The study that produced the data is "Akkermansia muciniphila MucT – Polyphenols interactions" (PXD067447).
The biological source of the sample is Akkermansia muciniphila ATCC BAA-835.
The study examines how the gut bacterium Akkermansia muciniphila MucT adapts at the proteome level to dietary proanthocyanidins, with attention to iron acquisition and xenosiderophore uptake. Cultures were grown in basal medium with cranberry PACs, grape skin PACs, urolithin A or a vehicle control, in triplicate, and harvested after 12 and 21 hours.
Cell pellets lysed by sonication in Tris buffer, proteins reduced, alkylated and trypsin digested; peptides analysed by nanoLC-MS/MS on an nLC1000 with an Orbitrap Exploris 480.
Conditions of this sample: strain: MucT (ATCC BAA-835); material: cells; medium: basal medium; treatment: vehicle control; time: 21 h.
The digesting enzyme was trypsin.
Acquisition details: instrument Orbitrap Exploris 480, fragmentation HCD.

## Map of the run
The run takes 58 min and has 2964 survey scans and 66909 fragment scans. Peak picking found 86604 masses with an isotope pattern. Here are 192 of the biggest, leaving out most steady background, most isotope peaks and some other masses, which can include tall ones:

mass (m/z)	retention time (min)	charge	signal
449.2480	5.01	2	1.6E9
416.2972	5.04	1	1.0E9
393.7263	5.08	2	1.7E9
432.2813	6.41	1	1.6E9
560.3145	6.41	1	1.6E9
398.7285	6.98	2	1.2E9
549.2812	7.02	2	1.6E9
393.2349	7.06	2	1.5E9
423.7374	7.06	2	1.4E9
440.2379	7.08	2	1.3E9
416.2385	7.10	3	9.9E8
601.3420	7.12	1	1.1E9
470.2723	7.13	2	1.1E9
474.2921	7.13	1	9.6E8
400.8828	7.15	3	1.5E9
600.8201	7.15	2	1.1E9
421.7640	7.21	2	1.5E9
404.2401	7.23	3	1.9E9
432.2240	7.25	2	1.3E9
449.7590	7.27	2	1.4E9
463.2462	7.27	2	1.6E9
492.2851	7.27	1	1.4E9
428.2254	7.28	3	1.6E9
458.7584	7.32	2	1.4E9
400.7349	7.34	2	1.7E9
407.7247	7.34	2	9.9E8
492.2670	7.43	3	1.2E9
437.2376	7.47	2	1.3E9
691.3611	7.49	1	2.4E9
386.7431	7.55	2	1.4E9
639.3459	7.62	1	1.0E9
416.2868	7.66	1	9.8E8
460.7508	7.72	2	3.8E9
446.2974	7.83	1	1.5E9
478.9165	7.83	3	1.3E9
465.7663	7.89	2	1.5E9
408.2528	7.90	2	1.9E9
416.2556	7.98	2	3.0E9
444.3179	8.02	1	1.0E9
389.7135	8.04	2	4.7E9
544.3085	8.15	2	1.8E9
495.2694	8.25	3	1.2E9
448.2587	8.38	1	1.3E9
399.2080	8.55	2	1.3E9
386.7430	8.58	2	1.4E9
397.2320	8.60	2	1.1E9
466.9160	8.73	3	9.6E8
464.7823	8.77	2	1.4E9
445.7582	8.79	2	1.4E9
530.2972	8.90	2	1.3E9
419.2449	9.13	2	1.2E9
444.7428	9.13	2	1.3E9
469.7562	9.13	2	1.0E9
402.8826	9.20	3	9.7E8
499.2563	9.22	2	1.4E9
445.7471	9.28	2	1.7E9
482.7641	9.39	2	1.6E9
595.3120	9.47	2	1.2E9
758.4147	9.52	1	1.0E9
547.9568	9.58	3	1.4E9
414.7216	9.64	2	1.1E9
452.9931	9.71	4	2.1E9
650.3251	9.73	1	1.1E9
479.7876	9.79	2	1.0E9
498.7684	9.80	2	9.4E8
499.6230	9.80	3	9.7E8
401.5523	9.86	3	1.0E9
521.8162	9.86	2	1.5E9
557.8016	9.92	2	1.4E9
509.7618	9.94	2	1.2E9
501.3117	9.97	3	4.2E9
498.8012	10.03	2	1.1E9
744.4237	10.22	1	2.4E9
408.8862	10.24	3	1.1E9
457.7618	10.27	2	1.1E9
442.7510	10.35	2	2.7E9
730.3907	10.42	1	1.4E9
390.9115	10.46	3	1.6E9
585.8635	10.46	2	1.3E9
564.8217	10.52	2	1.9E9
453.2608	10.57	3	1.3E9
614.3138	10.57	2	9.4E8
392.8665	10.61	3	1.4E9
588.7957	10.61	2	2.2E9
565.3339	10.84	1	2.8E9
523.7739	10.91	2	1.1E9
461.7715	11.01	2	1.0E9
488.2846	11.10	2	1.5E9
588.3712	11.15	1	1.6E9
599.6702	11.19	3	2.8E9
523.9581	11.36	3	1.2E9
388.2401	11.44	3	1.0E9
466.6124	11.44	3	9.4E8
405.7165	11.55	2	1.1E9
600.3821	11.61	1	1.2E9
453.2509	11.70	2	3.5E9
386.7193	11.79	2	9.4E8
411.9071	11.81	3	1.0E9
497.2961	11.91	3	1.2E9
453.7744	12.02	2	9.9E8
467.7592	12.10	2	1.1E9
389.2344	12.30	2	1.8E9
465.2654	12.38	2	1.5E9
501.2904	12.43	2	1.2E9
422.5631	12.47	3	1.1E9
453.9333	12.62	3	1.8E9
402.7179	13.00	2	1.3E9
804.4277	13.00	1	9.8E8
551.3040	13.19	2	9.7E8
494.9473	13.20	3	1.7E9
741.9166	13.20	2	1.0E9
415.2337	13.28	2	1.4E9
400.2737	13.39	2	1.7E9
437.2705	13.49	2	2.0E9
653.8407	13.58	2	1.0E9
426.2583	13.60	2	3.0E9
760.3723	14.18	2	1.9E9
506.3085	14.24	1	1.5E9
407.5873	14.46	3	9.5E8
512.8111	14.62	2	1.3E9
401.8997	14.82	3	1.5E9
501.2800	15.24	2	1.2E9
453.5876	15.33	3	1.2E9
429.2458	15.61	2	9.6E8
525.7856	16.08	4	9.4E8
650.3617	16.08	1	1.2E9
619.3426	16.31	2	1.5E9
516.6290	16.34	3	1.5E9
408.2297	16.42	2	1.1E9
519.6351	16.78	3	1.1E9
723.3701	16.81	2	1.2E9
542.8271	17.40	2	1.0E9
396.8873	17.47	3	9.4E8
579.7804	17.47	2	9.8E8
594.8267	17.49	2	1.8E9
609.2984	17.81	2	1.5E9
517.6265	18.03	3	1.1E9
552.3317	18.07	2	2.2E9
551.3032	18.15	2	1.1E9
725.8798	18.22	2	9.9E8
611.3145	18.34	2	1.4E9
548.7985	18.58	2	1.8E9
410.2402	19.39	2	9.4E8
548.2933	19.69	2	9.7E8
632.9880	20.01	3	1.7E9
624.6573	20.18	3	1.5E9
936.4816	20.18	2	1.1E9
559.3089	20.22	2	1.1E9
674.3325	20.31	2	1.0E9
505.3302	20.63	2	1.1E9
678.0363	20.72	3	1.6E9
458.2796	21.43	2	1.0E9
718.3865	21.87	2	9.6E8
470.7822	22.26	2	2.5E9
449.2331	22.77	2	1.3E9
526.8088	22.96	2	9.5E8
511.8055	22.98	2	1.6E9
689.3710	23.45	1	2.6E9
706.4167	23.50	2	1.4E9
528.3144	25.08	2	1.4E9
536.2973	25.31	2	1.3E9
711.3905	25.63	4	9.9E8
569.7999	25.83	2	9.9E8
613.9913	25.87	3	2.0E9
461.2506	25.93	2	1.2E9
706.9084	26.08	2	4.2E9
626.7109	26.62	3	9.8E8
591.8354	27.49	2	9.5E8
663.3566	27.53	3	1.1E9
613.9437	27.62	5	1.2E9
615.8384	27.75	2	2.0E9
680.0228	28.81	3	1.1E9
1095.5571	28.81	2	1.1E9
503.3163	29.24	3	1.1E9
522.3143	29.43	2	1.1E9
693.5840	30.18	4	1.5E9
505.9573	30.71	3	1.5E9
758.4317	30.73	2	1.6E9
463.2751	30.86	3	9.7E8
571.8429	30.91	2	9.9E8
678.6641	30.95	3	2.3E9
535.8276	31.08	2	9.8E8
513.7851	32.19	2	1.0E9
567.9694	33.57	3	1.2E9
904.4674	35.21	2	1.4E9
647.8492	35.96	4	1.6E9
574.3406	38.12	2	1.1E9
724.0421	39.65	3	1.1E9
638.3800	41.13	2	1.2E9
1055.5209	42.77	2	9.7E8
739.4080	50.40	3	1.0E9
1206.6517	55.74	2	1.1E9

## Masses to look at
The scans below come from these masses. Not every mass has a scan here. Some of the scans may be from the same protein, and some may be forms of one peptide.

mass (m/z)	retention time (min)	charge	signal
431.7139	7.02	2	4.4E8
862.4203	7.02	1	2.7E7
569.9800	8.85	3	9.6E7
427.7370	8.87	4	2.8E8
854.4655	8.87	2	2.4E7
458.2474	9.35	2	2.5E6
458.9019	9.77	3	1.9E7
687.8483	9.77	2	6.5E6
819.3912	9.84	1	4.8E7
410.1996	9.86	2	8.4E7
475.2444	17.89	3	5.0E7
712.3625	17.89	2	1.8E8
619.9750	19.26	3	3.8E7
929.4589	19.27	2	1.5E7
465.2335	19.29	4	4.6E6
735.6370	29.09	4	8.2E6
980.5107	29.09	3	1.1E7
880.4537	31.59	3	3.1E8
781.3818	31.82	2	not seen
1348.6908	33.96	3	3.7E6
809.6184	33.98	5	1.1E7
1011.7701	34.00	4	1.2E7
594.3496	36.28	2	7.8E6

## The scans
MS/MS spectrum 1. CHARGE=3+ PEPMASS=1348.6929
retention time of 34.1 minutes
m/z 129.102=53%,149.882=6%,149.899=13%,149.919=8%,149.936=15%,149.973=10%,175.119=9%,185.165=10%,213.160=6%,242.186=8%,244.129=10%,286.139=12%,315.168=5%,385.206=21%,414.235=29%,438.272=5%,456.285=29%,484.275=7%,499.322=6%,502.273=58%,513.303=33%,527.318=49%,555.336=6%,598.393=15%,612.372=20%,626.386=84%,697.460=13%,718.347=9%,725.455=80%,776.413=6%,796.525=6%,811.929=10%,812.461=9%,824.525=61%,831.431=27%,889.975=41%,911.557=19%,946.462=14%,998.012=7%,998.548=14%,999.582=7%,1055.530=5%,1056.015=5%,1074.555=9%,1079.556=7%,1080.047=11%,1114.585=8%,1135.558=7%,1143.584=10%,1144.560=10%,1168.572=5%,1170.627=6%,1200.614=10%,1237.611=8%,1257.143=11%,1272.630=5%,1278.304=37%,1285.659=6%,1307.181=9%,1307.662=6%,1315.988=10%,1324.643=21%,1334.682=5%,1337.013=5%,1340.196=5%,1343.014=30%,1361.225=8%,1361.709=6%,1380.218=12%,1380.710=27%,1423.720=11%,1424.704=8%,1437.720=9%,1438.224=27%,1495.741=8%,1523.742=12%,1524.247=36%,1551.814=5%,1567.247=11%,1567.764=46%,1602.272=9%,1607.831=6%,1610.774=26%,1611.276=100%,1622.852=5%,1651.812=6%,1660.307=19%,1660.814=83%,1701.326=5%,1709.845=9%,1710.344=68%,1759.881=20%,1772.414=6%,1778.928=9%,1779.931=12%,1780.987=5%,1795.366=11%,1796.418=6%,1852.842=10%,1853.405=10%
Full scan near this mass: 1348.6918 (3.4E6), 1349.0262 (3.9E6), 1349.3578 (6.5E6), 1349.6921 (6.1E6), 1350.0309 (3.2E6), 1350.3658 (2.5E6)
Sequence: VLKDAVVVSSGDDFVNIQYTDGVAKVSYKDLTDAQQR - 99%
Protein: Uncharacterized protein (Amuc_1426, B2UKX5)
Fragment matches: 175.119 is y1 | 185.165 is a2 | 213.160 is b2 | 242.186 is internal LK | 244.129 is internal KD | 286.139 is internal DAV | 315.168 is internal KDA | 385.206 is internal DAVV | 414.235 is internal KDAV | 438.272 is b4-H2O | 456.285 is b4 | 499.322 is a5 | 502.273 is y4 | 527.318 is b5 | 598.393 is a6 | 626.386 is b6 | 697.460 is a7 | 718.347 is y6 | 725.455 is b7 | 776.413 is y13 2+ | 796.525 is a8 | 811.929 is y14 2+ | 824.525 is b8 | 831.431 is y7 | 889.975 is y16 2+ | 911.557 is b9 | 946.462 is y8 | 998.012 is y18 2+ | 1074.555 is y9 | 1143.584 is y20 2+ | 1170.627 is b12 | 1237.611 is y10 | 1257.143 is y22 2+ | 1285.659 is b13 | 1324.643 is y11 | 1343.014 is prec-NH3 3+ | 1380.218 is y24 2+ | 1380.710 is y24 2+ isotope | 1423.720 is y12 | 1437.720 is y25 2+ | 1438.224 is y25 2+ isotope | 1523.742 is y27 2+ | 1524.247 is y27 2+ isotope | 1551.814 is y13 | 1567.247 is y28 2+ | 1602.272 is y29-NH3 2+ | 1610.774 is y29 2+ | 1622.852 is y14 | 1651.812 is y30-NH3 2+ | 1660.307 is y30 2+ | 1701.326 is y31-NH3 2+ | 1709.845 is y31 2+ | 1778.928 is y16 | 1779.931 is y16 isotope

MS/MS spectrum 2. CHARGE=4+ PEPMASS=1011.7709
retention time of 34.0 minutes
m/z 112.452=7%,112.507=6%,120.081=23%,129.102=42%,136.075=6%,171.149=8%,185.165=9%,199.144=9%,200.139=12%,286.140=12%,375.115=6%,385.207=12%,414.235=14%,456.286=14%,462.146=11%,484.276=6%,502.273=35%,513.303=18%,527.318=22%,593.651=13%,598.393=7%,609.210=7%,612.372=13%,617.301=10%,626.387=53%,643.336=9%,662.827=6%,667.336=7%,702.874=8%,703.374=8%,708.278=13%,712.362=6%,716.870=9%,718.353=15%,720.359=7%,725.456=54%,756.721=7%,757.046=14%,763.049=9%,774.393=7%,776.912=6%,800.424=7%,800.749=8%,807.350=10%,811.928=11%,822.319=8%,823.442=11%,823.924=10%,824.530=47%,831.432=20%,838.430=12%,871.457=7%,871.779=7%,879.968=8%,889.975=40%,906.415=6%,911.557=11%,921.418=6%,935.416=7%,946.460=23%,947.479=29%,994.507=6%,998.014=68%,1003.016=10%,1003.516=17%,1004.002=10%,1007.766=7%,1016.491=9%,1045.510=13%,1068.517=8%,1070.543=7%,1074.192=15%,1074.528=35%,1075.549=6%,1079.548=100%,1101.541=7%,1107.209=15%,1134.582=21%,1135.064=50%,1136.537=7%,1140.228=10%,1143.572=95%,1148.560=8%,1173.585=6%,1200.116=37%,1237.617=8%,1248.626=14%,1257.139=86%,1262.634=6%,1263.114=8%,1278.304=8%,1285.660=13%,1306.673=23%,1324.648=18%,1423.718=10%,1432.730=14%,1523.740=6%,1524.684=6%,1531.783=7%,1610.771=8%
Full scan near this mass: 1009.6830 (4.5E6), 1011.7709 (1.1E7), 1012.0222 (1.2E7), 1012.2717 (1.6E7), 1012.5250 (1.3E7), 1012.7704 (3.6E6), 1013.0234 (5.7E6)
The same neutral mass as scan 1, in a different charge state and at about the same time. Shared peaks include scan 1's y12, y14 2+, y16 2+, y18 2+, y20 2+, y22 2+, y27 2+ and y29 2+.
Sequence: VLKDAVVVSSGDDFVNIQYTDGVAKVSYKDLTDAQQR - 99%
Protein: Uncharacterized protein (Amuc_1426, B2UKX5)
Fragment matches: 120.081 is imm. F | 136.075 is imm. Y | 171.149 is internal VV-CO | 185.165 is a2 | 199.144 is internal VV | 200.139 is internal AK | 286.140 is internal DAV | 375.115 is internal SGDD | 385.207 is internal DAVV | 414.235 is internal KDAV | 456.286 is b4 | 502.273 is y4 | 527.318 is b5 | 593.651 is y16 3+ | 598.393 is a6 | 617.301 is y5 | 626.387 is b6 | 643.336 is b13 2+ | 662.827 is y11 2+ | 712.362 is y12 2+ | 716.870 is b14 2+ | 718.353 is y6 | 725.456 is b7 | 811.928 is y14 2+ | 824.530 is b8 | 831.432 is y7 | 838.430 is y22 3+ | 871.457 is y23 3+ | 879.968 is b17 2+ | 889.975 is y16 2+ | 911.557 is b9 | 946.460 is y8 | 947.479 is y17 2+ | 998.014 is y18 2+ | 1070.543 is y19-H2O 2+ | 1074.192 is y29 3+ | 1074.528 is y29 3+ isotope | 1079.548 is y19 2+ | 1107.209 is y30 3+ | 1135.064 is y20-NH3 2+ | 1140.228 is y31 3+ | 1143.572 is y20 2+ | 1200.116 is y21 2+ | 1237.617 is y10 | 1248.626 is y22-NH3 2+ | 1257.139 is y22 2+ | 1285.660 is b13 | 1306.673 is y23 2+ | 1324.648 is y11 | 1423.718 is y12 | 1432.730 is b14 | 1523.740 is y27 2+ | 1610.771 is y29 2+

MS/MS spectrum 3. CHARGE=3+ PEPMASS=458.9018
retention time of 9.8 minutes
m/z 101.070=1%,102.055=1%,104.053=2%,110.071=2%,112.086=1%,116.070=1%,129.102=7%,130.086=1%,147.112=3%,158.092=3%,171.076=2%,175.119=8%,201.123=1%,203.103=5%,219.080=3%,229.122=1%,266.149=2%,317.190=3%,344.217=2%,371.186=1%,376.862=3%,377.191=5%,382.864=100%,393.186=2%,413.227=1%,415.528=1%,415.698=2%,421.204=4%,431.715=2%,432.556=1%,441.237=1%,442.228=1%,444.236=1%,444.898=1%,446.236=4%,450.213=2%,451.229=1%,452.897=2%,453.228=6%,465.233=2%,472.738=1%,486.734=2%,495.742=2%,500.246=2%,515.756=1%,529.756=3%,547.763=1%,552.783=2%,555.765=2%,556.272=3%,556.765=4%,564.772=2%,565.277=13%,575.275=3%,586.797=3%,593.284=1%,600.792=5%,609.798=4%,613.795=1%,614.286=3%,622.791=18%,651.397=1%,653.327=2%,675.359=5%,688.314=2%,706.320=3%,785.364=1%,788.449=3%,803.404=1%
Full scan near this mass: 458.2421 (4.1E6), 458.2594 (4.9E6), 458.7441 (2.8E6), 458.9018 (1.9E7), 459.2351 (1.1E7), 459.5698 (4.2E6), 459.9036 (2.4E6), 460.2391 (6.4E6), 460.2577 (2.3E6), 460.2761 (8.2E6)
Sequence: LDQRRMEEAAR - 99%
Protein: Uncharacterized protein (Amuc_1426, B2UKX5)
Fragment matches: 101.070 is imm. Q | 102.055 is imm. E | 104.053 is imm. M | 112.086 is imm. R-NH3 | 158.092 is y1-NH3 | 175.119 is y1 | 201.123 is a2 | 229.122 is b2 | 317.190 is y3 | 382.864 is y9 3+ | 421.204 is y10 3+ | 431.715 is y7 2+ | 446.236 is y4 | 452.897 is prec-H2O 3+ | 453.228 is prec-NH3 3+ | 465.233 is b7 2+ | 529.756 is b8 2+ | 556.272 is b9-H2O 2+ | 556.765 is b9-NH3 2+ | 565.277 is b9 2+ | 575.275 is y5 | 600.792 is b10 2+ | 622.791 is y10-NH3 2+ | 688.314 is y6-H2O | 706.320 is y6

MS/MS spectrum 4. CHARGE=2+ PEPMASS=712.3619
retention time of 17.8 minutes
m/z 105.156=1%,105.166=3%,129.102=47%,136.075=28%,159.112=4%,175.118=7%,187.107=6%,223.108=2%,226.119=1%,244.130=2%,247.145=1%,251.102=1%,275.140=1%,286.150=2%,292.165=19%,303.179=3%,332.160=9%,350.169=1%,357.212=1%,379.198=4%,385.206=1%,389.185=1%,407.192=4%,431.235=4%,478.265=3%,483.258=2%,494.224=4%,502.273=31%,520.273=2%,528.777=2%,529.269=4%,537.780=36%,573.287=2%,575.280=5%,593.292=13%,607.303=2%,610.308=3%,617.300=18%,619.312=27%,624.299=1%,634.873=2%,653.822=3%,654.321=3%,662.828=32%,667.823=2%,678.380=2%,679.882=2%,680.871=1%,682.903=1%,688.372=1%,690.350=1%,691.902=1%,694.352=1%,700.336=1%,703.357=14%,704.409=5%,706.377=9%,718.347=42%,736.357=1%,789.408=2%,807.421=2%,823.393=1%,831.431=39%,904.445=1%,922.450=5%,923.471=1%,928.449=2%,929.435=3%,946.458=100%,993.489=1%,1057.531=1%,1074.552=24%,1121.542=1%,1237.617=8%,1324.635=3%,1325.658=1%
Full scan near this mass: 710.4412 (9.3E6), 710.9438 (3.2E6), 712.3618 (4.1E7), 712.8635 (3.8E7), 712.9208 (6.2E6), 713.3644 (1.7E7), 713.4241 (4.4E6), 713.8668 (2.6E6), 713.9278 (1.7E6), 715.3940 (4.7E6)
Relative to scan 2, this peptide measures about 2620.35 Da lighter. Shared peaks include scan 2's y4, y5, y6, y7, y8, y10 and y11 2+.
Sequence: VSYKDLTDAQQR - 99%
Protein: Uncharacterized protein (Amuc_1426, B2UKX5)
Fragment matches: 136.075 is imm. Y | 159.112 is a2 | 175.118 is y1 | 187.107 is b2 | 223.108 is internal SY-CO | 244.130 is internal KD | 251.102 is internal SY | 286.150 is y2-NH3 | 292.165 is internal YK | 303.179 is y2 | 332.160 is b3-H2O | 350.169 is b3 | 357.212 is internal KDL | 379.198 is internal SYK | 407.192 is internal YKD | 431.235 is y3 | 478.265 is b4 | 494.224 is internal SYKD | 502.273 is y4 | 520.273 is internal YKDL | 528.777 is y9-H2O 2+ | 529.269 is y9-NH3 2+ | 537.780 is y9 2+ | 575.280 is b5-H2O | 593.292 is b5 | 610.308 is y10-H2O 2+ | 617.300 is y5 | 619.312 is y10 2+ | 653.822 is y11-H2O 2+ | 654.321 is y11-NH3 2+ | 662.828 is y11 2+ | 678.380 is a6 | 688.372 is b6-H2O | 700.336 is y6-H2O | 703.357 is prec-H2O 2+ | 706.377 is b6 | 718.347 is y6 | 789.408 is b7-H2O | 807.421 is b7 | 831.431 is y7 | 904.445 is b8-H2O | 922.450 is b8 | 928.449 is y8-H2O | 929.435 is y8-NH3 | 946.458 is y8 | 993.489 is b9 | 1057.531 is y9-NH3 | 1074.552 is y9 | 1121.542 is b10 | 1237.617 is y10

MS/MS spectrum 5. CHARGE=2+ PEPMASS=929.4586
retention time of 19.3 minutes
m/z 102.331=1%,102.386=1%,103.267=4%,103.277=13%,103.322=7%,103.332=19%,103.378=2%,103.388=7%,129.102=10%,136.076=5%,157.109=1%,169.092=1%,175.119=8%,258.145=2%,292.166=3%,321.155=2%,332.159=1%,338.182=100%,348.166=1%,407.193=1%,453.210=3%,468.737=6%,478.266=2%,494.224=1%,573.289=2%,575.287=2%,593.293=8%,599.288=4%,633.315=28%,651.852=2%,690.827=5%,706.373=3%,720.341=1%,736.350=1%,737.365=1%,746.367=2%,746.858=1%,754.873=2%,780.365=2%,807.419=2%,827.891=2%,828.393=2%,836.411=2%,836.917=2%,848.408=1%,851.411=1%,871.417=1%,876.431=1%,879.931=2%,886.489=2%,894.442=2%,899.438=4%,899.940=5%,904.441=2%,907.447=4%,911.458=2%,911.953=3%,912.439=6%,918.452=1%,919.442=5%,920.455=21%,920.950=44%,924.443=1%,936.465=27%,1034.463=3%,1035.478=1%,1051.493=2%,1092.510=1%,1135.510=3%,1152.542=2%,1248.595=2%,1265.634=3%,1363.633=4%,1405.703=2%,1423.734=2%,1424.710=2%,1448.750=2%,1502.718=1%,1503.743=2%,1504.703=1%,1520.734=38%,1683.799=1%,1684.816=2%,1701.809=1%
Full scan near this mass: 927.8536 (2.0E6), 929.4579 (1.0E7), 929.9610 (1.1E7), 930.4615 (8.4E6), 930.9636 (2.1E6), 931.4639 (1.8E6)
Compared with scan 4, the neutral mass is about 434.19 Da heavier. The peaks in common include scan 4's b4, b5, b6, b7 and y1. Moved by the same mass: scan 4's y2 to 737.365 (y5 here), y4 to 936.465 (y7 here), y5 to 1051.493 (y8 here), y6 to 1152.542 (y9 here), y7 to 1265.634 (y10 here).
Sequence: VSYKDLTDAQQRDYR - 99%
Protein: Uncharacterized protein (Amuc_1426, B2UKX5)
Fragment matches: 136.076 is imm. Y | 157.109 is y1-H2O | 175.119 is y1 | 292.166 is internal YK | 321.155 is y2-NH3 | 332.159 is b3-H2O | 338.182 is y2 | 407.193 is internal YKD | 453.210 is y3 | 468.737 is y7 2+ | 478.266 is b4 | 494.224 is internal SYKD | 575.287 is b5-H2O | 593.293 is b5 | 633.315 is y10 2+ | 690.827 is y11 2+ | 706.373 is b6 | 720.341 is y5-NH3 | 737.365 is y5 | 746.367 is y12-NH3 2+ | 754.873 is y12 2+ | 807.419 is b7 | 827.891 is y13-NH3 2+ | 828.393 is y13-NH3 2+ isotope | 836.411 is y13 2+ | 836.917 is y13 2+ isotope | 848.408 is y6-NH3 | 871.417 is y14-NH3 2+ | 879.931 is y14 2+ | 904.441 is b8-H2O | 918.452 is y7-H2O | 919.442 is y7-NH3 | 920.455 is prec-H2O 2+ | 920.950 is prec-NH3 2+ | 936.465 is y7 | 1034.463 is y8-NH3 | 1051.493 is y8 | 1135.510 is y9-NH3 | 1152.542 is y9 | 1248.595 is y10-NH3 | 1265.634 is y10 | 1363.633 is y11-NH3 | 1405.703 is b12 | 1502.718 is b13-H2O | 1520.734 is b13 | 1683.799 is b14 | 1684.816 is b14 isotope

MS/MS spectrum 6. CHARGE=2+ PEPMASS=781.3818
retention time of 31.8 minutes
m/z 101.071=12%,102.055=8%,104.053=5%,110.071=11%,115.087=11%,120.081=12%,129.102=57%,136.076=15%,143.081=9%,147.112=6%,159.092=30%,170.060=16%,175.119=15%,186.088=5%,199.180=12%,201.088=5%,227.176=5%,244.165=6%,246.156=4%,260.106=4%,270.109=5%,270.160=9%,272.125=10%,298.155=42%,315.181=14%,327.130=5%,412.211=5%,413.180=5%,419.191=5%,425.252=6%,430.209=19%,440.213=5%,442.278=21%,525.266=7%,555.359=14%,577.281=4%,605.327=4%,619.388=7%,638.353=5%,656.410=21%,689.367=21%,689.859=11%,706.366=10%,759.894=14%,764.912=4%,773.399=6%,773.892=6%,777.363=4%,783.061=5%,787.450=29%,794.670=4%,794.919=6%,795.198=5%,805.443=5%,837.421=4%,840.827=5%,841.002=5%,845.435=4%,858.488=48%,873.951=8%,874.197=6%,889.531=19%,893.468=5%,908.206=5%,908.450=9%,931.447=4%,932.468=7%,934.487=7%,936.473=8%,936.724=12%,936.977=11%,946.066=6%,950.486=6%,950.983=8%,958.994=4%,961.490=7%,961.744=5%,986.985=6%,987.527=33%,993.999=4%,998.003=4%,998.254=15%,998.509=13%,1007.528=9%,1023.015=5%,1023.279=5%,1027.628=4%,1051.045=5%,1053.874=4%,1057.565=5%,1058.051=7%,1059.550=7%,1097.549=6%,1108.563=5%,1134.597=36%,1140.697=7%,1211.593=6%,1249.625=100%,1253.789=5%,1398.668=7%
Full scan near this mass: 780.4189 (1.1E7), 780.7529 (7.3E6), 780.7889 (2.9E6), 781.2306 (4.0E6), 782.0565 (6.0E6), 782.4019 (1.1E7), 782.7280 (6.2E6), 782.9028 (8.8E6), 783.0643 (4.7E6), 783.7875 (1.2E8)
Sequence: no reliable match
Several fragments fit a peptide of similar m/z: ILQEEGYIWNYEVTGEGSKK, charge 3, m/z 781.72; its peaks: 147.112 is y1 | 227.176 is b2 | 605.327 is y6 | 805.443 is y8 | 934.487 is y9 | 1097.549 is y10 | 1211.593 is y11

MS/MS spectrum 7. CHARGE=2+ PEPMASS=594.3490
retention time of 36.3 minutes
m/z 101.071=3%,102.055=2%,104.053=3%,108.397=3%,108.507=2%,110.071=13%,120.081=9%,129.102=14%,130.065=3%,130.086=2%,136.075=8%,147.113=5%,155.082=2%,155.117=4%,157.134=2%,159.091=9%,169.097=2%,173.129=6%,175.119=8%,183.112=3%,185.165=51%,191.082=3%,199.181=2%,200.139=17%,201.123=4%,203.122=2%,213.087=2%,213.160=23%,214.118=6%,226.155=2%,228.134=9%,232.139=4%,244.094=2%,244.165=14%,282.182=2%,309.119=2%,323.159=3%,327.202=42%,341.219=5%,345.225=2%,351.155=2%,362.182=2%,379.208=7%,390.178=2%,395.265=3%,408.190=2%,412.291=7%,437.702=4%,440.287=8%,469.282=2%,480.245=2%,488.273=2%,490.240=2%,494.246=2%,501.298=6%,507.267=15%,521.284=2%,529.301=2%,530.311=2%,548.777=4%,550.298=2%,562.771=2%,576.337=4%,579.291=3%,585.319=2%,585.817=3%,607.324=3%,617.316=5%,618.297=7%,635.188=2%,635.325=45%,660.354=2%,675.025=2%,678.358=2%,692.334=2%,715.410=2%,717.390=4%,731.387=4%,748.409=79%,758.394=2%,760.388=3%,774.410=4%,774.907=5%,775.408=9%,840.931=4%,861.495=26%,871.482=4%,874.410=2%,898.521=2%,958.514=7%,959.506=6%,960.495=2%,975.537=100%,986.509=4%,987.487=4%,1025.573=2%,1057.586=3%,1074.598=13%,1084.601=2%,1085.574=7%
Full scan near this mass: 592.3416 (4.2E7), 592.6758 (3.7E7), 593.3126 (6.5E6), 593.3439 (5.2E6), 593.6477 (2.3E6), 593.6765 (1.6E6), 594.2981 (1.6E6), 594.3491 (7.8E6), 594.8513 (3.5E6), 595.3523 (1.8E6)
Sequence: IVNILQQFGR - 99%
Protein: Aldo/keto reductase (Amuc_1160, B2URA0)
Fragment matches: 101.071 is imm. Q | 120.081 is imm. F | 175.119 is y1 | 185.165 is a2 | 200.139 is internal NI-CO | 213.160 is b2 | 214.118 is internal VN | 228.134 is internal NI | 232.139 is y2 | 327.202 is b3 | 341.219 is internal NIL | 362.182 is y3-NH3 | 379.208 is y3 | 412.291 is a4 | 440.287 is b4 | 488.273 is y8 2+ | 490.240 is y4-NH3 | 507.267 is y4 | 618.297 is y5-NH3 | 635.325 is y5 | 731.387 is y6-NH3 | 748.409 is y6 | 861.495 is y7 | 958.514 is y8-NH3 | 975.537 is y8 | 1057.586 is y9-NH3 | 1074.598 is y9

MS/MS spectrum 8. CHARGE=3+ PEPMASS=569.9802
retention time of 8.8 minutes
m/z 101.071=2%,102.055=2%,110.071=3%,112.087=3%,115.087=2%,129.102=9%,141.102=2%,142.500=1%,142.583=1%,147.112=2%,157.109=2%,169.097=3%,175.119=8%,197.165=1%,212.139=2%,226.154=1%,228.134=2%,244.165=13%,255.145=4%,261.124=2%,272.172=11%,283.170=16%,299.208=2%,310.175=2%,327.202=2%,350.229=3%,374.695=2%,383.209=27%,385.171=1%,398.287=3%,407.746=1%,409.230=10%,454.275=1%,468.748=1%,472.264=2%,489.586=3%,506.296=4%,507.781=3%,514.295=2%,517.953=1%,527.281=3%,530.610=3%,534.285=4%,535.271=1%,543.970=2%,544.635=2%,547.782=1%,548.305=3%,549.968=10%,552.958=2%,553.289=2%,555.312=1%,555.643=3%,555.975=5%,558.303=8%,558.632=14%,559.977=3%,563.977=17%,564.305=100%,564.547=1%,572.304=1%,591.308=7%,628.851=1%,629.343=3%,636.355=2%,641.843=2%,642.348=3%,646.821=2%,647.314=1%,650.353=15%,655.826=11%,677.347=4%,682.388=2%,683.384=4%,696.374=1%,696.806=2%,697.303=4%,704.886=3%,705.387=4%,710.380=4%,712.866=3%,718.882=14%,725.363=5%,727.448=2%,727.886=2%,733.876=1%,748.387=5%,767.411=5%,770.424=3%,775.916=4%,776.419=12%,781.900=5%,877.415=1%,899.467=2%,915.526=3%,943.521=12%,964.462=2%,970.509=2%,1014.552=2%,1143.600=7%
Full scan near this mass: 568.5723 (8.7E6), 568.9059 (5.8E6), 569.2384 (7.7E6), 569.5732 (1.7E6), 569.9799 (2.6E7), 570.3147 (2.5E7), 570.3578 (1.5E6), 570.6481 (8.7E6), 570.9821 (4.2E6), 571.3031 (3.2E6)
Sequence: KIRESLSEAERHPR - 99%
Protein: Uncharacterized protein (Amuc_1426, B2UKX5)
Fragment matches: 102.055 is imm. E | 110.071 is imm. H | 112.087 is imm. R-NH3 | 157.109 is y1-H2O | 175.119 is y1 | 255.145 is y2-NH3 | 272.172 is y2 | 283.170 is y4 2+ | 374.695 is y6-NH3 2+ | 383.209 is y6 2+ | 398.287 is b3 | 407.746 is b7 2+ | 409.230 is y3 | 472.264 is b8 2+ | 489.586 is y12 3+ | 507.781 is b9 2+ | 527.281 is y13 3+ | 548.305 is y4-NH3 | 563.977 is prec-H2O 3+ | 564.305 is prec-NH3 3+ | 572.304 is b10 2+ | 591.308 is y10 2+ | 641.843 is b11-NH3 2+ | 642.348 is b11-NH3 2+ isotope | 646.821 is y11-H2O 2+ | 647.314 is y11-NH3 2+ | 650.353 is b11 2+ | 655.826 is y11 2+ | 677.347 is y5-NH3 | 718.882 is b12 2+ | 725.363 is y12-NH3 2+ | 727.448 is b6 | 733.876 is y12 2+ | 748.387 is y6-NH3 | 767.411 is b13 2+ | 781.900 is y13-NH3 2+ | 915.526 is a8 | 943.521 is b8 | 964.462 is y8-NH3 | 1014.552 is b9 | 1143.600 is b10

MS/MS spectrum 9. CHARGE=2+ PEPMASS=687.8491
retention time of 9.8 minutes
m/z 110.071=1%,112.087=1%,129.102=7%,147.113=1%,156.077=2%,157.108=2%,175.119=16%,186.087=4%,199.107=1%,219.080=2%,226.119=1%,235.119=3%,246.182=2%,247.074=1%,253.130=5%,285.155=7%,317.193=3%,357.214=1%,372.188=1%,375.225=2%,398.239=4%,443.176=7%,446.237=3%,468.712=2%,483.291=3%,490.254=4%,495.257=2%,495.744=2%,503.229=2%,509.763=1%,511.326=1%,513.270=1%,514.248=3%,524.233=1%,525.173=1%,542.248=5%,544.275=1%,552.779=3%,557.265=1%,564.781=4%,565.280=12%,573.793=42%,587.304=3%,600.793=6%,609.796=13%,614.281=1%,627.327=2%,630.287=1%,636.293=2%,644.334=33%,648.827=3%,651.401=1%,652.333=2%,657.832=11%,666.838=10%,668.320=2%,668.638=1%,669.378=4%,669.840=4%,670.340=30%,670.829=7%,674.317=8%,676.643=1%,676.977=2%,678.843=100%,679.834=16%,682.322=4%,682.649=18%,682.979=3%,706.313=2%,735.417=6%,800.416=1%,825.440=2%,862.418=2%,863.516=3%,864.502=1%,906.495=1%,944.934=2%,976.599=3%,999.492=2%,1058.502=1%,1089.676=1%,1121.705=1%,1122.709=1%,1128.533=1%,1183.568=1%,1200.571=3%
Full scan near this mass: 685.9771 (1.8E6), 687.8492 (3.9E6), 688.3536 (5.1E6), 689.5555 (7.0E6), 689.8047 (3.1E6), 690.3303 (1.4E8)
The same neutral mass as scan 3, at another charge and at about the same time. Recurring here: scan 3's b10 2+, y1, y3, y4 and y6.
Sequence: LDQRRMEEAAR - 99%
Protein: Uncharacterized protein (Amuc_1426, B2UKX5)
Fragment matches: 112.087 is imm. R-NH3 | 157.108 is y1-H2O | 175.119 is y1 | 317.193 is y3 | 446.237 is y4 | 509.763 is y8 2+ | 557.265 is y5-H2O | 573.793 is y9 2+ | 600.793 is b10 2+ | 669.378 is b5 | 678.843 is prec-H2O 2+ | 706.313 is y6 | 800.416 is b6 | 862.418 is y7 | 1058.502 is b8 | 1200.571 is b10

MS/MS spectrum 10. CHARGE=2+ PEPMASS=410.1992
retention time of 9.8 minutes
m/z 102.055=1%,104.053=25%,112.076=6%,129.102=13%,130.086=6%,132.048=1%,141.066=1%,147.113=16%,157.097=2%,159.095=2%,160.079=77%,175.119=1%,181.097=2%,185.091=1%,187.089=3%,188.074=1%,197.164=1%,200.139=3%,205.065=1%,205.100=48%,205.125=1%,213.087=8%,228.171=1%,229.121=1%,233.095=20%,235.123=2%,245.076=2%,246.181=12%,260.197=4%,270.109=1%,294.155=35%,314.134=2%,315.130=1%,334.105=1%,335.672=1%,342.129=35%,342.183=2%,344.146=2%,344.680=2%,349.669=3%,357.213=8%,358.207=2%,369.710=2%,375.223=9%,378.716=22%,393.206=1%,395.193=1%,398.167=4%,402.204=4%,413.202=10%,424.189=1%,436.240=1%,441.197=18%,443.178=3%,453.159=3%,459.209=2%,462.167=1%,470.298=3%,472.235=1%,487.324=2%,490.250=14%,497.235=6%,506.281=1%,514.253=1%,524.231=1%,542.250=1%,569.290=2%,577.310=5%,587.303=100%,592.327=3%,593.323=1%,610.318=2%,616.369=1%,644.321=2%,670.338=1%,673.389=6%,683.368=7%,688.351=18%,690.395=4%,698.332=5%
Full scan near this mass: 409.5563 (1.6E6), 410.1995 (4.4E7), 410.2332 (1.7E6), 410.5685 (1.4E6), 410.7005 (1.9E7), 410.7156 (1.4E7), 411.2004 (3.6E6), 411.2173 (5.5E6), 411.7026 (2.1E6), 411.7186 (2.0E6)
Sequence: MTPDEVK - 98%
Protein: Uncharacterized protein (Amuc_1426, B2UKX5)
Fragment matches: 102.055 is imm. E | 104.053 is imm. M | 129.102 is y1-H2O | 130.086 is y1-NH3 | 147.113 is y1 | 185.091 is internal PD-CO | 205.100 is a2 | 213.087 is internal PD | 228.171 is y2-H2O | 233.095 is b2 | 245.076 is internal DE | 246.181 is y2 | 294.155 is y5 2+ | 314.134 is internal TPD | 335.672 is y6-H2O 2+ | 342.129 is internal PDE | 344.146 is internal DEV | 344.680 is y6 2+ | 357.213 is y3-H2O | 375.223 is y3 | 441.197 is internal PDEV | 443.178 is internal TPDE | 472.235 is y4-H2O | 490.250 is y4 | 569.290 is y5-H2O | 587.303 is y5 | 670.338 is y6-H2O | 688.351 is y6
Likely co-fragmented peptide: M[Oxidation]GEQVLK, charge 2, m/z 410.72; its peaks: 205.065 is b2 | 260.197 is y2 | 334.105 is b3 | 462.167 is b4 | 487.324 is y4 | 616.369 is y5 | 673.389 is y6

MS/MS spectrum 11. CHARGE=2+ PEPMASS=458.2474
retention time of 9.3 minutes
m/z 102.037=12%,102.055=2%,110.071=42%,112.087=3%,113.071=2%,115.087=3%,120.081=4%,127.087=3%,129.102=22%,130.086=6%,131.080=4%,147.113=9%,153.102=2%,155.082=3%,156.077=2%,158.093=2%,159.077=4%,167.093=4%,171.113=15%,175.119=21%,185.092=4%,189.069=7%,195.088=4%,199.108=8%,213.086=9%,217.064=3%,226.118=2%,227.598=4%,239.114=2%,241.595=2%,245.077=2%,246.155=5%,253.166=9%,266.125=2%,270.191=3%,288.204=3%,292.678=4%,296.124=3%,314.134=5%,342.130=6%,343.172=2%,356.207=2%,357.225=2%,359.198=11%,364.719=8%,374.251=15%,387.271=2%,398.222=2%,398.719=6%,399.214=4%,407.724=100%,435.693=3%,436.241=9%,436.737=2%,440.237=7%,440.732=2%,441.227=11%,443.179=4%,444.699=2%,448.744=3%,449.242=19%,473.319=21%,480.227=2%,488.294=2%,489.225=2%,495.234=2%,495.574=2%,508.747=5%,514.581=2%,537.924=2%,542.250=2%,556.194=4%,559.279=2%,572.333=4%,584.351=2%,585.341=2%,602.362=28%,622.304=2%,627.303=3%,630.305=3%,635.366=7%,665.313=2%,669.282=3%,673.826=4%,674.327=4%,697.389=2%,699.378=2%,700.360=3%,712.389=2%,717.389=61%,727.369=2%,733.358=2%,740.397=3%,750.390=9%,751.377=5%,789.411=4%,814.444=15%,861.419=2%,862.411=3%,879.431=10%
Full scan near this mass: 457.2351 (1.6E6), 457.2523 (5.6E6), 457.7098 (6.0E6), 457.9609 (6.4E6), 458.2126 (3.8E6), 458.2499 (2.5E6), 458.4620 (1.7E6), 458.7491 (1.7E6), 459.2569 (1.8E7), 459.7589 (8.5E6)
Sequence: TPDEVKAR - 99%
Protein: Uncharacterized protein (Amuc_1426, B2UKX5)
Fragment matches: 102.055 is imm. E | 112.087 is imm. R-NH3 | 158.093 is y1-NH3 | 171.113 is a2 | 175.119 is y1 | 185.092 is internal PD-CO | 199.108 is b2 | 213.086 is internal PD | 245.077 is internal DE | 246.155 is y2 | 292.678 is y5-H2O 2+ | 296.124 is b3-H2O | 314.134 is b3 | 342.130 is internal PDE | 357.225 is y3-NH3 | 359.198 is y6 2+ | 374.251 is y3 | 398.719 is y7-H2O 2+ | 399.214 is y7-NH3 2+ | 407.724 is y7 2+ | 443.179 is b4 | 449.242 is prec-H2O 2+ | 473.319 is y4 | 542.250 is b5 | 584.351 is y5-H2O | 585.341 is y5-NH3 | 602.362 is y5 | 699.378 is y6-H2O | 700.360 is y6-NH3 | 717.389 is y6 | 814.444 is y7

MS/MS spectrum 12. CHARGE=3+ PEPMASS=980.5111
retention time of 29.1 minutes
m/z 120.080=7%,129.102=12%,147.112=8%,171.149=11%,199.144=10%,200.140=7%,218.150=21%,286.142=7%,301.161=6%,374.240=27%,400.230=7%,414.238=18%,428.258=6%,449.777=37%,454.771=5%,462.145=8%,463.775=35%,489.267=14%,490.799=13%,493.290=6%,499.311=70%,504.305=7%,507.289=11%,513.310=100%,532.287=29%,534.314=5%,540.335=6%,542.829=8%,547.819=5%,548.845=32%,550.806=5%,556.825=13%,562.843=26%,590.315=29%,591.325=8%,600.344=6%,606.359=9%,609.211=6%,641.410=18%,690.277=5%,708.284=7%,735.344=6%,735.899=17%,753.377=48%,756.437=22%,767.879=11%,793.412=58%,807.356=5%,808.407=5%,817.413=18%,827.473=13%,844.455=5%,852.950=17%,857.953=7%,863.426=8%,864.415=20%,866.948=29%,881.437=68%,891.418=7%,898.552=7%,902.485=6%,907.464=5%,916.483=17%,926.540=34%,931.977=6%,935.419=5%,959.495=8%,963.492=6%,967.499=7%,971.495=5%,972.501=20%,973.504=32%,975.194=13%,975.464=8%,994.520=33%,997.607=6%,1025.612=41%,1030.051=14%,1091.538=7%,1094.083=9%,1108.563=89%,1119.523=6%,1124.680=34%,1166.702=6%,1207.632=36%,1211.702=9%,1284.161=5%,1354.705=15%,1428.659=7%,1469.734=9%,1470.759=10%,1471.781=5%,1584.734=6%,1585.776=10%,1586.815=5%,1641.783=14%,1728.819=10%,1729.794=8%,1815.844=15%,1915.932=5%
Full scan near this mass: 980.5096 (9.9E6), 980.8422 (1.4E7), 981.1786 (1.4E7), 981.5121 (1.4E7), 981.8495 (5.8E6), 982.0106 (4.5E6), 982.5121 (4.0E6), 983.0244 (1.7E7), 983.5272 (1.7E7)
Sequence: SGRVLKDAVVVSSGDDFVNIQYTDGVAK - 99%
Protein: Uncharacterized protein (Amuc_1426, B2UKX5)
Fragment matches: 120.080 is imm. F | 129.102 is y1-H2O | 147.112 is y1 | 171.149 is internal VV-CO | 199.144 is internal VV | 200.140 is y2-H2O | 218.150 is y2 | 286.142 is internal DAV | 301.161 is b3 | 374.240 is y4 | 400.230 is b4 | 414.238 is b8 2+ | 454.771 is b9-H2O 2+ | 463.775 is b9 2+ | 489.267 is y5 | 504.305 is b10-H2O 2+ | 513.310 is b5 | 562.843 is b11 2+ | 590.315 is y6 | 606.359 is b12 2+ | 641.410 is b6 | 735.899 is b15 2+ | 753.377 is y7 | 756.437 is b7 | 793.412 is b16 2+ | 827.473 is b8 | 863.426 is y8-H2O | 864.415 is y8-NH3 | 866.948 is b17 2+ | 881.437 is y8 | 898.552 is a9 | 916.483 is b18 2+ | 926.540 is b9 | 973.504 is b19 2+ | 994.520 is y9 | 1025.612 is b10 | 1030.051 is b20 2+ | 1091.538 is y10-NH3 | 1094.083 is b21 2+ | 1108.563 is y10 | 1124.680 is b11 | 1207.632 is y11 | 1211.702 is b12 | 1354.705 is y12 | 1469.734 is y13 | 1641.783 is y15 | 1728.819 is y16 | 1815.844 is y17

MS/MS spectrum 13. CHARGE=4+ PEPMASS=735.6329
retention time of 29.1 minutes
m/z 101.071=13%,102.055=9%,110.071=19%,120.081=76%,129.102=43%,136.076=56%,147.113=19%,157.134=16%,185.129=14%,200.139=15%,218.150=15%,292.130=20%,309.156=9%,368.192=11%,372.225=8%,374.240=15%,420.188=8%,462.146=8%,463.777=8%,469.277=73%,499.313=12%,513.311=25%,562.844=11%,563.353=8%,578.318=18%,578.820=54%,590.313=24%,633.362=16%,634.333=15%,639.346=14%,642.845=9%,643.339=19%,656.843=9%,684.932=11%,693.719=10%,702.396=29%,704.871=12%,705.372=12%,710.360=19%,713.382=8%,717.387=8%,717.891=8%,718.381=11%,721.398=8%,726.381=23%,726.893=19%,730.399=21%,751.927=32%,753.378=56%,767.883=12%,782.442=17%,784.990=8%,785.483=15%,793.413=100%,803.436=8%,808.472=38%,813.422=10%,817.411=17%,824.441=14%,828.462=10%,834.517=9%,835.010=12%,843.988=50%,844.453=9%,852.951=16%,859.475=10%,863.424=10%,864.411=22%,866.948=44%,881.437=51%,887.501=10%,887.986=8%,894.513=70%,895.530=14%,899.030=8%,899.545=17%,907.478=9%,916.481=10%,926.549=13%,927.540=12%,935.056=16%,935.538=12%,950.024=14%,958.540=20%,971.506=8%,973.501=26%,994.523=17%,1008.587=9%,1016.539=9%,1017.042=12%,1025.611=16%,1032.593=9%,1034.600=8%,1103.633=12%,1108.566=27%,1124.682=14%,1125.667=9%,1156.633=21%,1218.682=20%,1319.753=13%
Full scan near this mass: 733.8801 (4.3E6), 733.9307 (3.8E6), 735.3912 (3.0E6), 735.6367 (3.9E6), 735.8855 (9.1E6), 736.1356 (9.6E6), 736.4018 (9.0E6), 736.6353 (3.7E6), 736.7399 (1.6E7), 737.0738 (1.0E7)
Same neutral mass as scan 12, in a different charge state and at about the same time. Recurring here: that scan's y1, y2, y4, y6, y7, y8, y9 and y10.
Sequence: SGRVLKDAVVVSSGDDFVNIQYTDGVAK - 99%
Protein: Uncharacterized protein (Amuc_1426, B2UKX5)
Fragment matches: 101.071 is imm. Q | 120.081 is imm. F | 129.102 is y1-H2O | 136.076 is imm. Y | 147.113 is y1 | 200.139 is y2-H2O | 218.150 is y2 | 368.192 is y7-H2O 2+ | 374.240 is y4 | 463.777 is b9 2+ | 513.311 is b5 | 562.844 is b11 2+ | 590.313 is y6 | 726.893 is b15-H2O 2+ | 753.378 is y7 | 793.413 is b16 2+ | 863.424 is y8-H2O | 864.411 is y8-NH3 | 866.948 is b17 2+ | 881.437 is y8 | 907.478 is b18-H2O 2+ | 916.481 is b18 2+ | 926.549 is b9 | 973.501 is b19 2+ | 994.523 is y9 | 1008.587 is b10-NH3 | 1025.611 is b10 | 1108.566 is y10 | 1124.682 is b11
Likely co-fragmented peptide: AGYQTAIVGKWHLEAIPPGAK, charge 3, m/z 736.41; its peaks: 292.130 is b3 | 372.225 is y4 | 420.188 is b4 | 469.277 is y5 | 782.442 is y8 | 895.530 is y9

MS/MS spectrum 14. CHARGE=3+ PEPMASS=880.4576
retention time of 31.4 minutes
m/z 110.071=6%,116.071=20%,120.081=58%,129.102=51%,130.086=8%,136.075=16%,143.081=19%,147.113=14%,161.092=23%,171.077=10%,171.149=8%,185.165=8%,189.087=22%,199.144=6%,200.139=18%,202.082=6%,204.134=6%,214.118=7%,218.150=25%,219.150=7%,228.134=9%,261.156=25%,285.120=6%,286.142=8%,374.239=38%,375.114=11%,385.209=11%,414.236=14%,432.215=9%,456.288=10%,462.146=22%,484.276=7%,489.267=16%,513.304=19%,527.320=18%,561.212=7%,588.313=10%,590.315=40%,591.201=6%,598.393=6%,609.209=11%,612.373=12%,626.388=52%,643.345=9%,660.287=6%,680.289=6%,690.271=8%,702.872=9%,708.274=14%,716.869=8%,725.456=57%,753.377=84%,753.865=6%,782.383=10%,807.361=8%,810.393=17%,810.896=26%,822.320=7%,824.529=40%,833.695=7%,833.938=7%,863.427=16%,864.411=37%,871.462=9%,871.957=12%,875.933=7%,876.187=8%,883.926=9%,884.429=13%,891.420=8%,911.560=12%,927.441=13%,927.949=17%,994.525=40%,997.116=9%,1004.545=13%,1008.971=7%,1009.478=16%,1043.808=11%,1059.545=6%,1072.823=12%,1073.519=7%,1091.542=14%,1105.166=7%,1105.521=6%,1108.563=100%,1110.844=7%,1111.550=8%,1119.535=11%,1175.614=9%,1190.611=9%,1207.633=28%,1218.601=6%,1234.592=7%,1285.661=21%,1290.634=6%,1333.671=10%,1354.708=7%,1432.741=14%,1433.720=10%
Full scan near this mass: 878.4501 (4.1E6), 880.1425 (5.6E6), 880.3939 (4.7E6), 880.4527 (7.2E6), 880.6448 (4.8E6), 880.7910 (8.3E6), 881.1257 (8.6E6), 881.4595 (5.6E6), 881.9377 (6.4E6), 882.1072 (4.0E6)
Compared with scan 13, this peptide measures about 300.15 Da lighter. The peaks in common include scan 13's y1, y2, y4, y6, y7, y9 and y10. Moved by the same mass, divided by the ion's charge: that scan's b9 to 626.388 (b6 here), b10 to 725.456 (b7 here), b11 to 824.529 (b8 here), b17 2+ to 716.869 (b14 2+ here).
Sequence: VLKDAVVVSSGDDFVNIQYTDGVAK - 99%
Protein: Uncharacterized protein (Amuc_1426, B2UKX5)
Fragment matches: 120.081 is imm. F | 129.102 is y1-H2O | 130.086 is y1-NH3 | 136.075 is imm. Y | 147.113 is y1 | 171.149 is internal VV-CO | 185.165 is a2 | 199.144 is internal VV | 200.139 is y2-H2O | 214.118 is internal VN | 218.150 is y2 | 228.134 is internal NI | 286.142 is internal DAV | 374.239 is y4 | 375.114 is internal SGDD | 385.209 is internal DAVV | 414.236 is internal KDAV | 432.215 is y8-H2O 2+ | 456.288 is b4 | 489.267 is y5 | 527.320 is b5 | 590.315 is y6 | 598.393 is a6 | 626.388 is b6 | 716.869 is b14 2+ | 725.456 is b7 | 753.377 is y7 | 824.529 is b8 | 863.427 is y8-H2O | 864.411 is y8-NH3 | 871.462 is b17-NH3 2+ | 871.957 is b17-NH3 2+ isotope | 911.560 is b9 | 994.525 is y9 | 1091.542 is y10-NH3 | 1108.563 is y10 | 1190.611 is y11-NH3 | 1207.633 is y11 | 1285.661 is b13 | 1354.708 is y12 | 1432.741 is b14

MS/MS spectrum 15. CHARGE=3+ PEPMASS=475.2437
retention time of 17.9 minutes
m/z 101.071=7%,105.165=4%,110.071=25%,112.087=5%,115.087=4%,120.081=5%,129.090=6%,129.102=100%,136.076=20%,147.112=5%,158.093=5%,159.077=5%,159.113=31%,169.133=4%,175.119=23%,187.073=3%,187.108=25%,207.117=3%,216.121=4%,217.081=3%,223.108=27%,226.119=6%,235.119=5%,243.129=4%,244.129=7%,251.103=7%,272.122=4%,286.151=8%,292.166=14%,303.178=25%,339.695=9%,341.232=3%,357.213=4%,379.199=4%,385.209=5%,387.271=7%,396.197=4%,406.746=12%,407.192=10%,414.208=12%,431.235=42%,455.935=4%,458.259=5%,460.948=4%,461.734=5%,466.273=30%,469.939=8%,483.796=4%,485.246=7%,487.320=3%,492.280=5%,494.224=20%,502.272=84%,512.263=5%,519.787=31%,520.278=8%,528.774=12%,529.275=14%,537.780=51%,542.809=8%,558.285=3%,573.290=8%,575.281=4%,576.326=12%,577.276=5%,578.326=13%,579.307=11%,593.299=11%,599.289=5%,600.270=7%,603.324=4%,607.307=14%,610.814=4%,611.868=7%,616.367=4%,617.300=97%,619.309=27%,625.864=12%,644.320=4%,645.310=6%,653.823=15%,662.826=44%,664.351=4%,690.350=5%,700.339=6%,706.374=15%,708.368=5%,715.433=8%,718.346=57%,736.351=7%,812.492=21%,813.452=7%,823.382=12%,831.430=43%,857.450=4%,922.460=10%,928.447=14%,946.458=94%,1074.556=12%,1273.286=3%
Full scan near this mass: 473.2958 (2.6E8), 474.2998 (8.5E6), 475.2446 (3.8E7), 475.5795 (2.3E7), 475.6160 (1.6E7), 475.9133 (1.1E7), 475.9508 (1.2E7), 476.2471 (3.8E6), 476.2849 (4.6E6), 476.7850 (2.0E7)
Same neutral mass as scan 4, at another charge and at about the same time. Shared peaks include scan 4's y5, y6, y7, y8, y9, y9 2+, y10 2+ and y11 2+.
Sequence: VSYKDLTDAQQR - 99%
Protein: Uncharacterized protein (Amuc_1426, B2UKX5)
Fragment matches: 101.071 is imm. Q | 112.087 is imm. R-NH3 | 136.076 is imm. Y | 158.093 is y1-NH3 | 159.077 is internal DA-CO | 159.113 is a2 | 175.119 is y1 | 187.073 is internal DA | 187.108 is b2 | 216.121 is y3 2+ | 217.081 is internal TD | 223.108 is internal SY-CO | 243.129 is y4-NH3 2+ | 244.129 is internal KD | 251.103 is internal SY | 286.151 is y2-NH3 | 292.166 is internal YK | 303.178 is y2 | 357.213 is internal KDL | 379.199 is internal SYK | 407.192 is internal YKD | 414.208 is y3-NH3 | 431.235 is y3 | 458.259 is internal KDLT | 461.734 is b8 2+ | 485.246 is y4-NH3 | 494.224 is internal SYKD | 502.272 is y4 | 520.278 is internal YKDL | 528.774 is y9-H2O 2+ | 529.275 is y9-H2O 2+ isotope | 537.780 is y9 2+ | 575.281 is b5-H2O | 593.299 is b5 | 599.289 is y5-H2O | 600.270 is y5-NH3 | 617.300 is y5 | 619.309 is y10 2+ | 653.823 is y11-H2O 2+ | 662.826 is y11 2+ | 700.339 is y6-H2O | 706.374 is b6 | 718.346 is y6 | 831.430 is y7 | 922.460 is b8 | 928.447 is y8-H2O | 946.458 is y8 | 1074.556 is y9

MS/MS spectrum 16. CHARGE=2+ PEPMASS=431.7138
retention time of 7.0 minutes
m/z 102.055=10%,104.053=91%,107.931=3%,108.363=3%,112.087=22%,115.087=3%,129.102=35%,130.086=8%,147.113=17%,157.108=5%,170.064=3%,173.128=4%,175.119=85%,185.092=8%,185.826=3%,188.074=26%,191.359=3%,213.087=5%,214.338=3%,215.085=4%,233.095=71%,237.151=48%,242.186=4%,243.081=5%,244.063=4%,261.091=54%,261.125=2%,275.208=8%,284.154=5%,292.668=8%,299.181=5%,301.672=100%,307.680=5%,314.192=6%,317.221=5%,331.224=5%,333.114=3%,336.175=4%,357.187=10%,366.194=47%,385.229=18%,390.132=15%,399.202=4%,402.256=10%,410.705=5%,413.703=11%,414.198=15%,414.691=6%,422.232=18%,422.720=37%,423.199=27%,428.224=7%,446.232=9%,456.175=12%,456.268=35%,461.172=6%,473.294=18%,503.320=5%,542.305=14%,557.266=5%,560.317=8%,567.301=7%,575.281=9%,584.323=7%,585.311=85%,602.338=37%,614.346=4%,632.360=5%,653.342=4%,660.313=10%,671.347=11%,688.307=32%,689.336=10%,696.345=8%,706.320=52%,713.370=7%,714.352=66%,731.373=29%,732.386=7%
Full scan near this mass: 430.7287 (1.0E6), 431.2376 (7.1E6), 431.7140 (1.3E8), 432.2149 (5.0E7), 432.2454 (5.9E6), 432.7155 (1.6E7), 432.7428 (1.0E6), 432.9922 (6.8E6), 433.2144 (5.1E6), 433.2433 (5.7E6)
Sequence: MEEAARR - 99%
Protein: Uncharacterized protein (Amuc_1426, B2UKX5)
Fragment matches: 102.055 is imm. E | 104.053 is imm. M | 112.087 is imm. R-NH3 | 157.108 is y1-H2O | 175.119 is y1 | 233.095 is a2 | 237.151 is y4 2+ | 243.081 is b2-H2O | 261.091 is b2 | 292.668 is y5-H2O 2+ | 299.181 is internal AAR | 301.672 is y5 2+ | 314.192 is y2-NH3 | 331.224 is y2 | 357.187 is y6-H2O 2+ | 366.194 is y6 2+ | 385.229 is y3-NH3 | 390.132 is b3 | 402.256 is y3 | 423.199 is prec-NH3 2+ | 428.224 is internal EAAR | 456.268 is y4-NH3 | 461.172 is b4 | 473.294 is y4 | 584.323 is y5-H2O | 585.311 is y5-NH3 | 602.338 is y5 | 660.313 is a6 | 688.307 is b6 | 713.370 is y6-H2O | 714.352 is y6-NH3 | 731.373 is y6

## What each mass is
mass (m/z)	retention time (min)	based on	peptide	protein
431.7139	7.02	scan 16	MEEAARR	Uncharacterized protein (B2UKX5)
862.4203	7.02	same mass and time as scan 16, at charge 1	MEEAARR	Uncharacterized protein (B2UKX5)
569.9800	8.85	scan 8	KIRESLSEAERHPR	Uncharacterized protein (B2UKX5)
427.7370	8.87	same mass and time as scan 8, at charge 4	KIRESLSEAERHPR	Uncharacterized protein (B2UKX5)
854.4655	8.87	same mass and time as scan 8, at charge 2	KIRESLSEAERHPR	Uncharacterized protein (B2UKX5)
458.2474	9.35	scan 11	TPDEVKAR	Uncharacterized protein (B2UKX5)
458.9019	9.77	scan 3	LDQRRMEEAAR	Uncharacterized protein (B2UKX5)
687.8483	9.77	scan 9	LDQRRMEEAAR	Uncharacterized protein (B2UKX5)
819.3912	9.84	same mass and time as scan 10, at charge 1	MTPDEVK	Uncharacterized protein (B2UKX5)
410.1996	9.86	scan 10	MTPDEVK	Uncharacterized protein (B2UKX5)
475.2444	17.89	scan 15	VSYKDLTDAQQR	Uncharacterized protein (B2UKX5)
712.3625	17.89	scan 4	VSYKDLTDAQQR	Uncharacterized protein (B2UKX5)
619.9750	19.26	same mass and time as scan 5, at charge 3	VSYKDLTDAQQRDYR	Uncharacterized protein (B2UKX5)
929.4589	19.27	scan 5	VSYKDLTDAQQRDYR	Uncharacterized protein (B2UKX5)
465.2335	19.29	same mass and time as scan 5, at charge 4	VSYKDLTDAQQRDYR	Uncharacterized protein (B2UKX5)
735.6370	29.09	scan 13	SGRVLKDAVVVSSGDDFVNIQYTDGVAK	Uncharacterized protein (B2UKX5)
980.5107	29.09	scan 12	SGRVLKDAVVVSSGDDFVNIQYTDGVAK	Uncharacterized protein (B2UKX5)
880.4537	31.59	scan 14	VLKDAVVVSSGDDFVNIQYTDGVAK	Uncharacterized protein (B2UKX5)
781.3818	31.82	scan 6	not assigned	-
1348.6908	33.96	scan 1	VLKDAVVVSSGDDFVNIQYTDGVAKVSYKDLTDAQQR	Uncharacterized protein (B2UKX5)
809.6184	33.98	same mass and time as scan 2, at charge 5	VLKDAVVVSSGDDFVNIQYTDGVAKVSYKDLTDAQQR	Uncharacterized protein (B2UKX5)
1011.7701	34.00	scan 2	VLKDAVVVSSGDDFVNIQYTDGVAKVSYKDLTDAQQR	Uncharacterized protein (B2UKX5)
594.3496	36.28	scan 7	IVNILQQFGR	Aldo/keto reductase (B2URA0)

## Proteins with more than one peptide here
- Scans 1, 2, 3, 4, 5, 8, 9, 10, 11, 12, 13, 14, 15 and 16: 10 peptides of Uncharacterized protein (Amuc_1426, B2UKX5). These scans cover residues 26-89 and 105-118 of its 277 residues.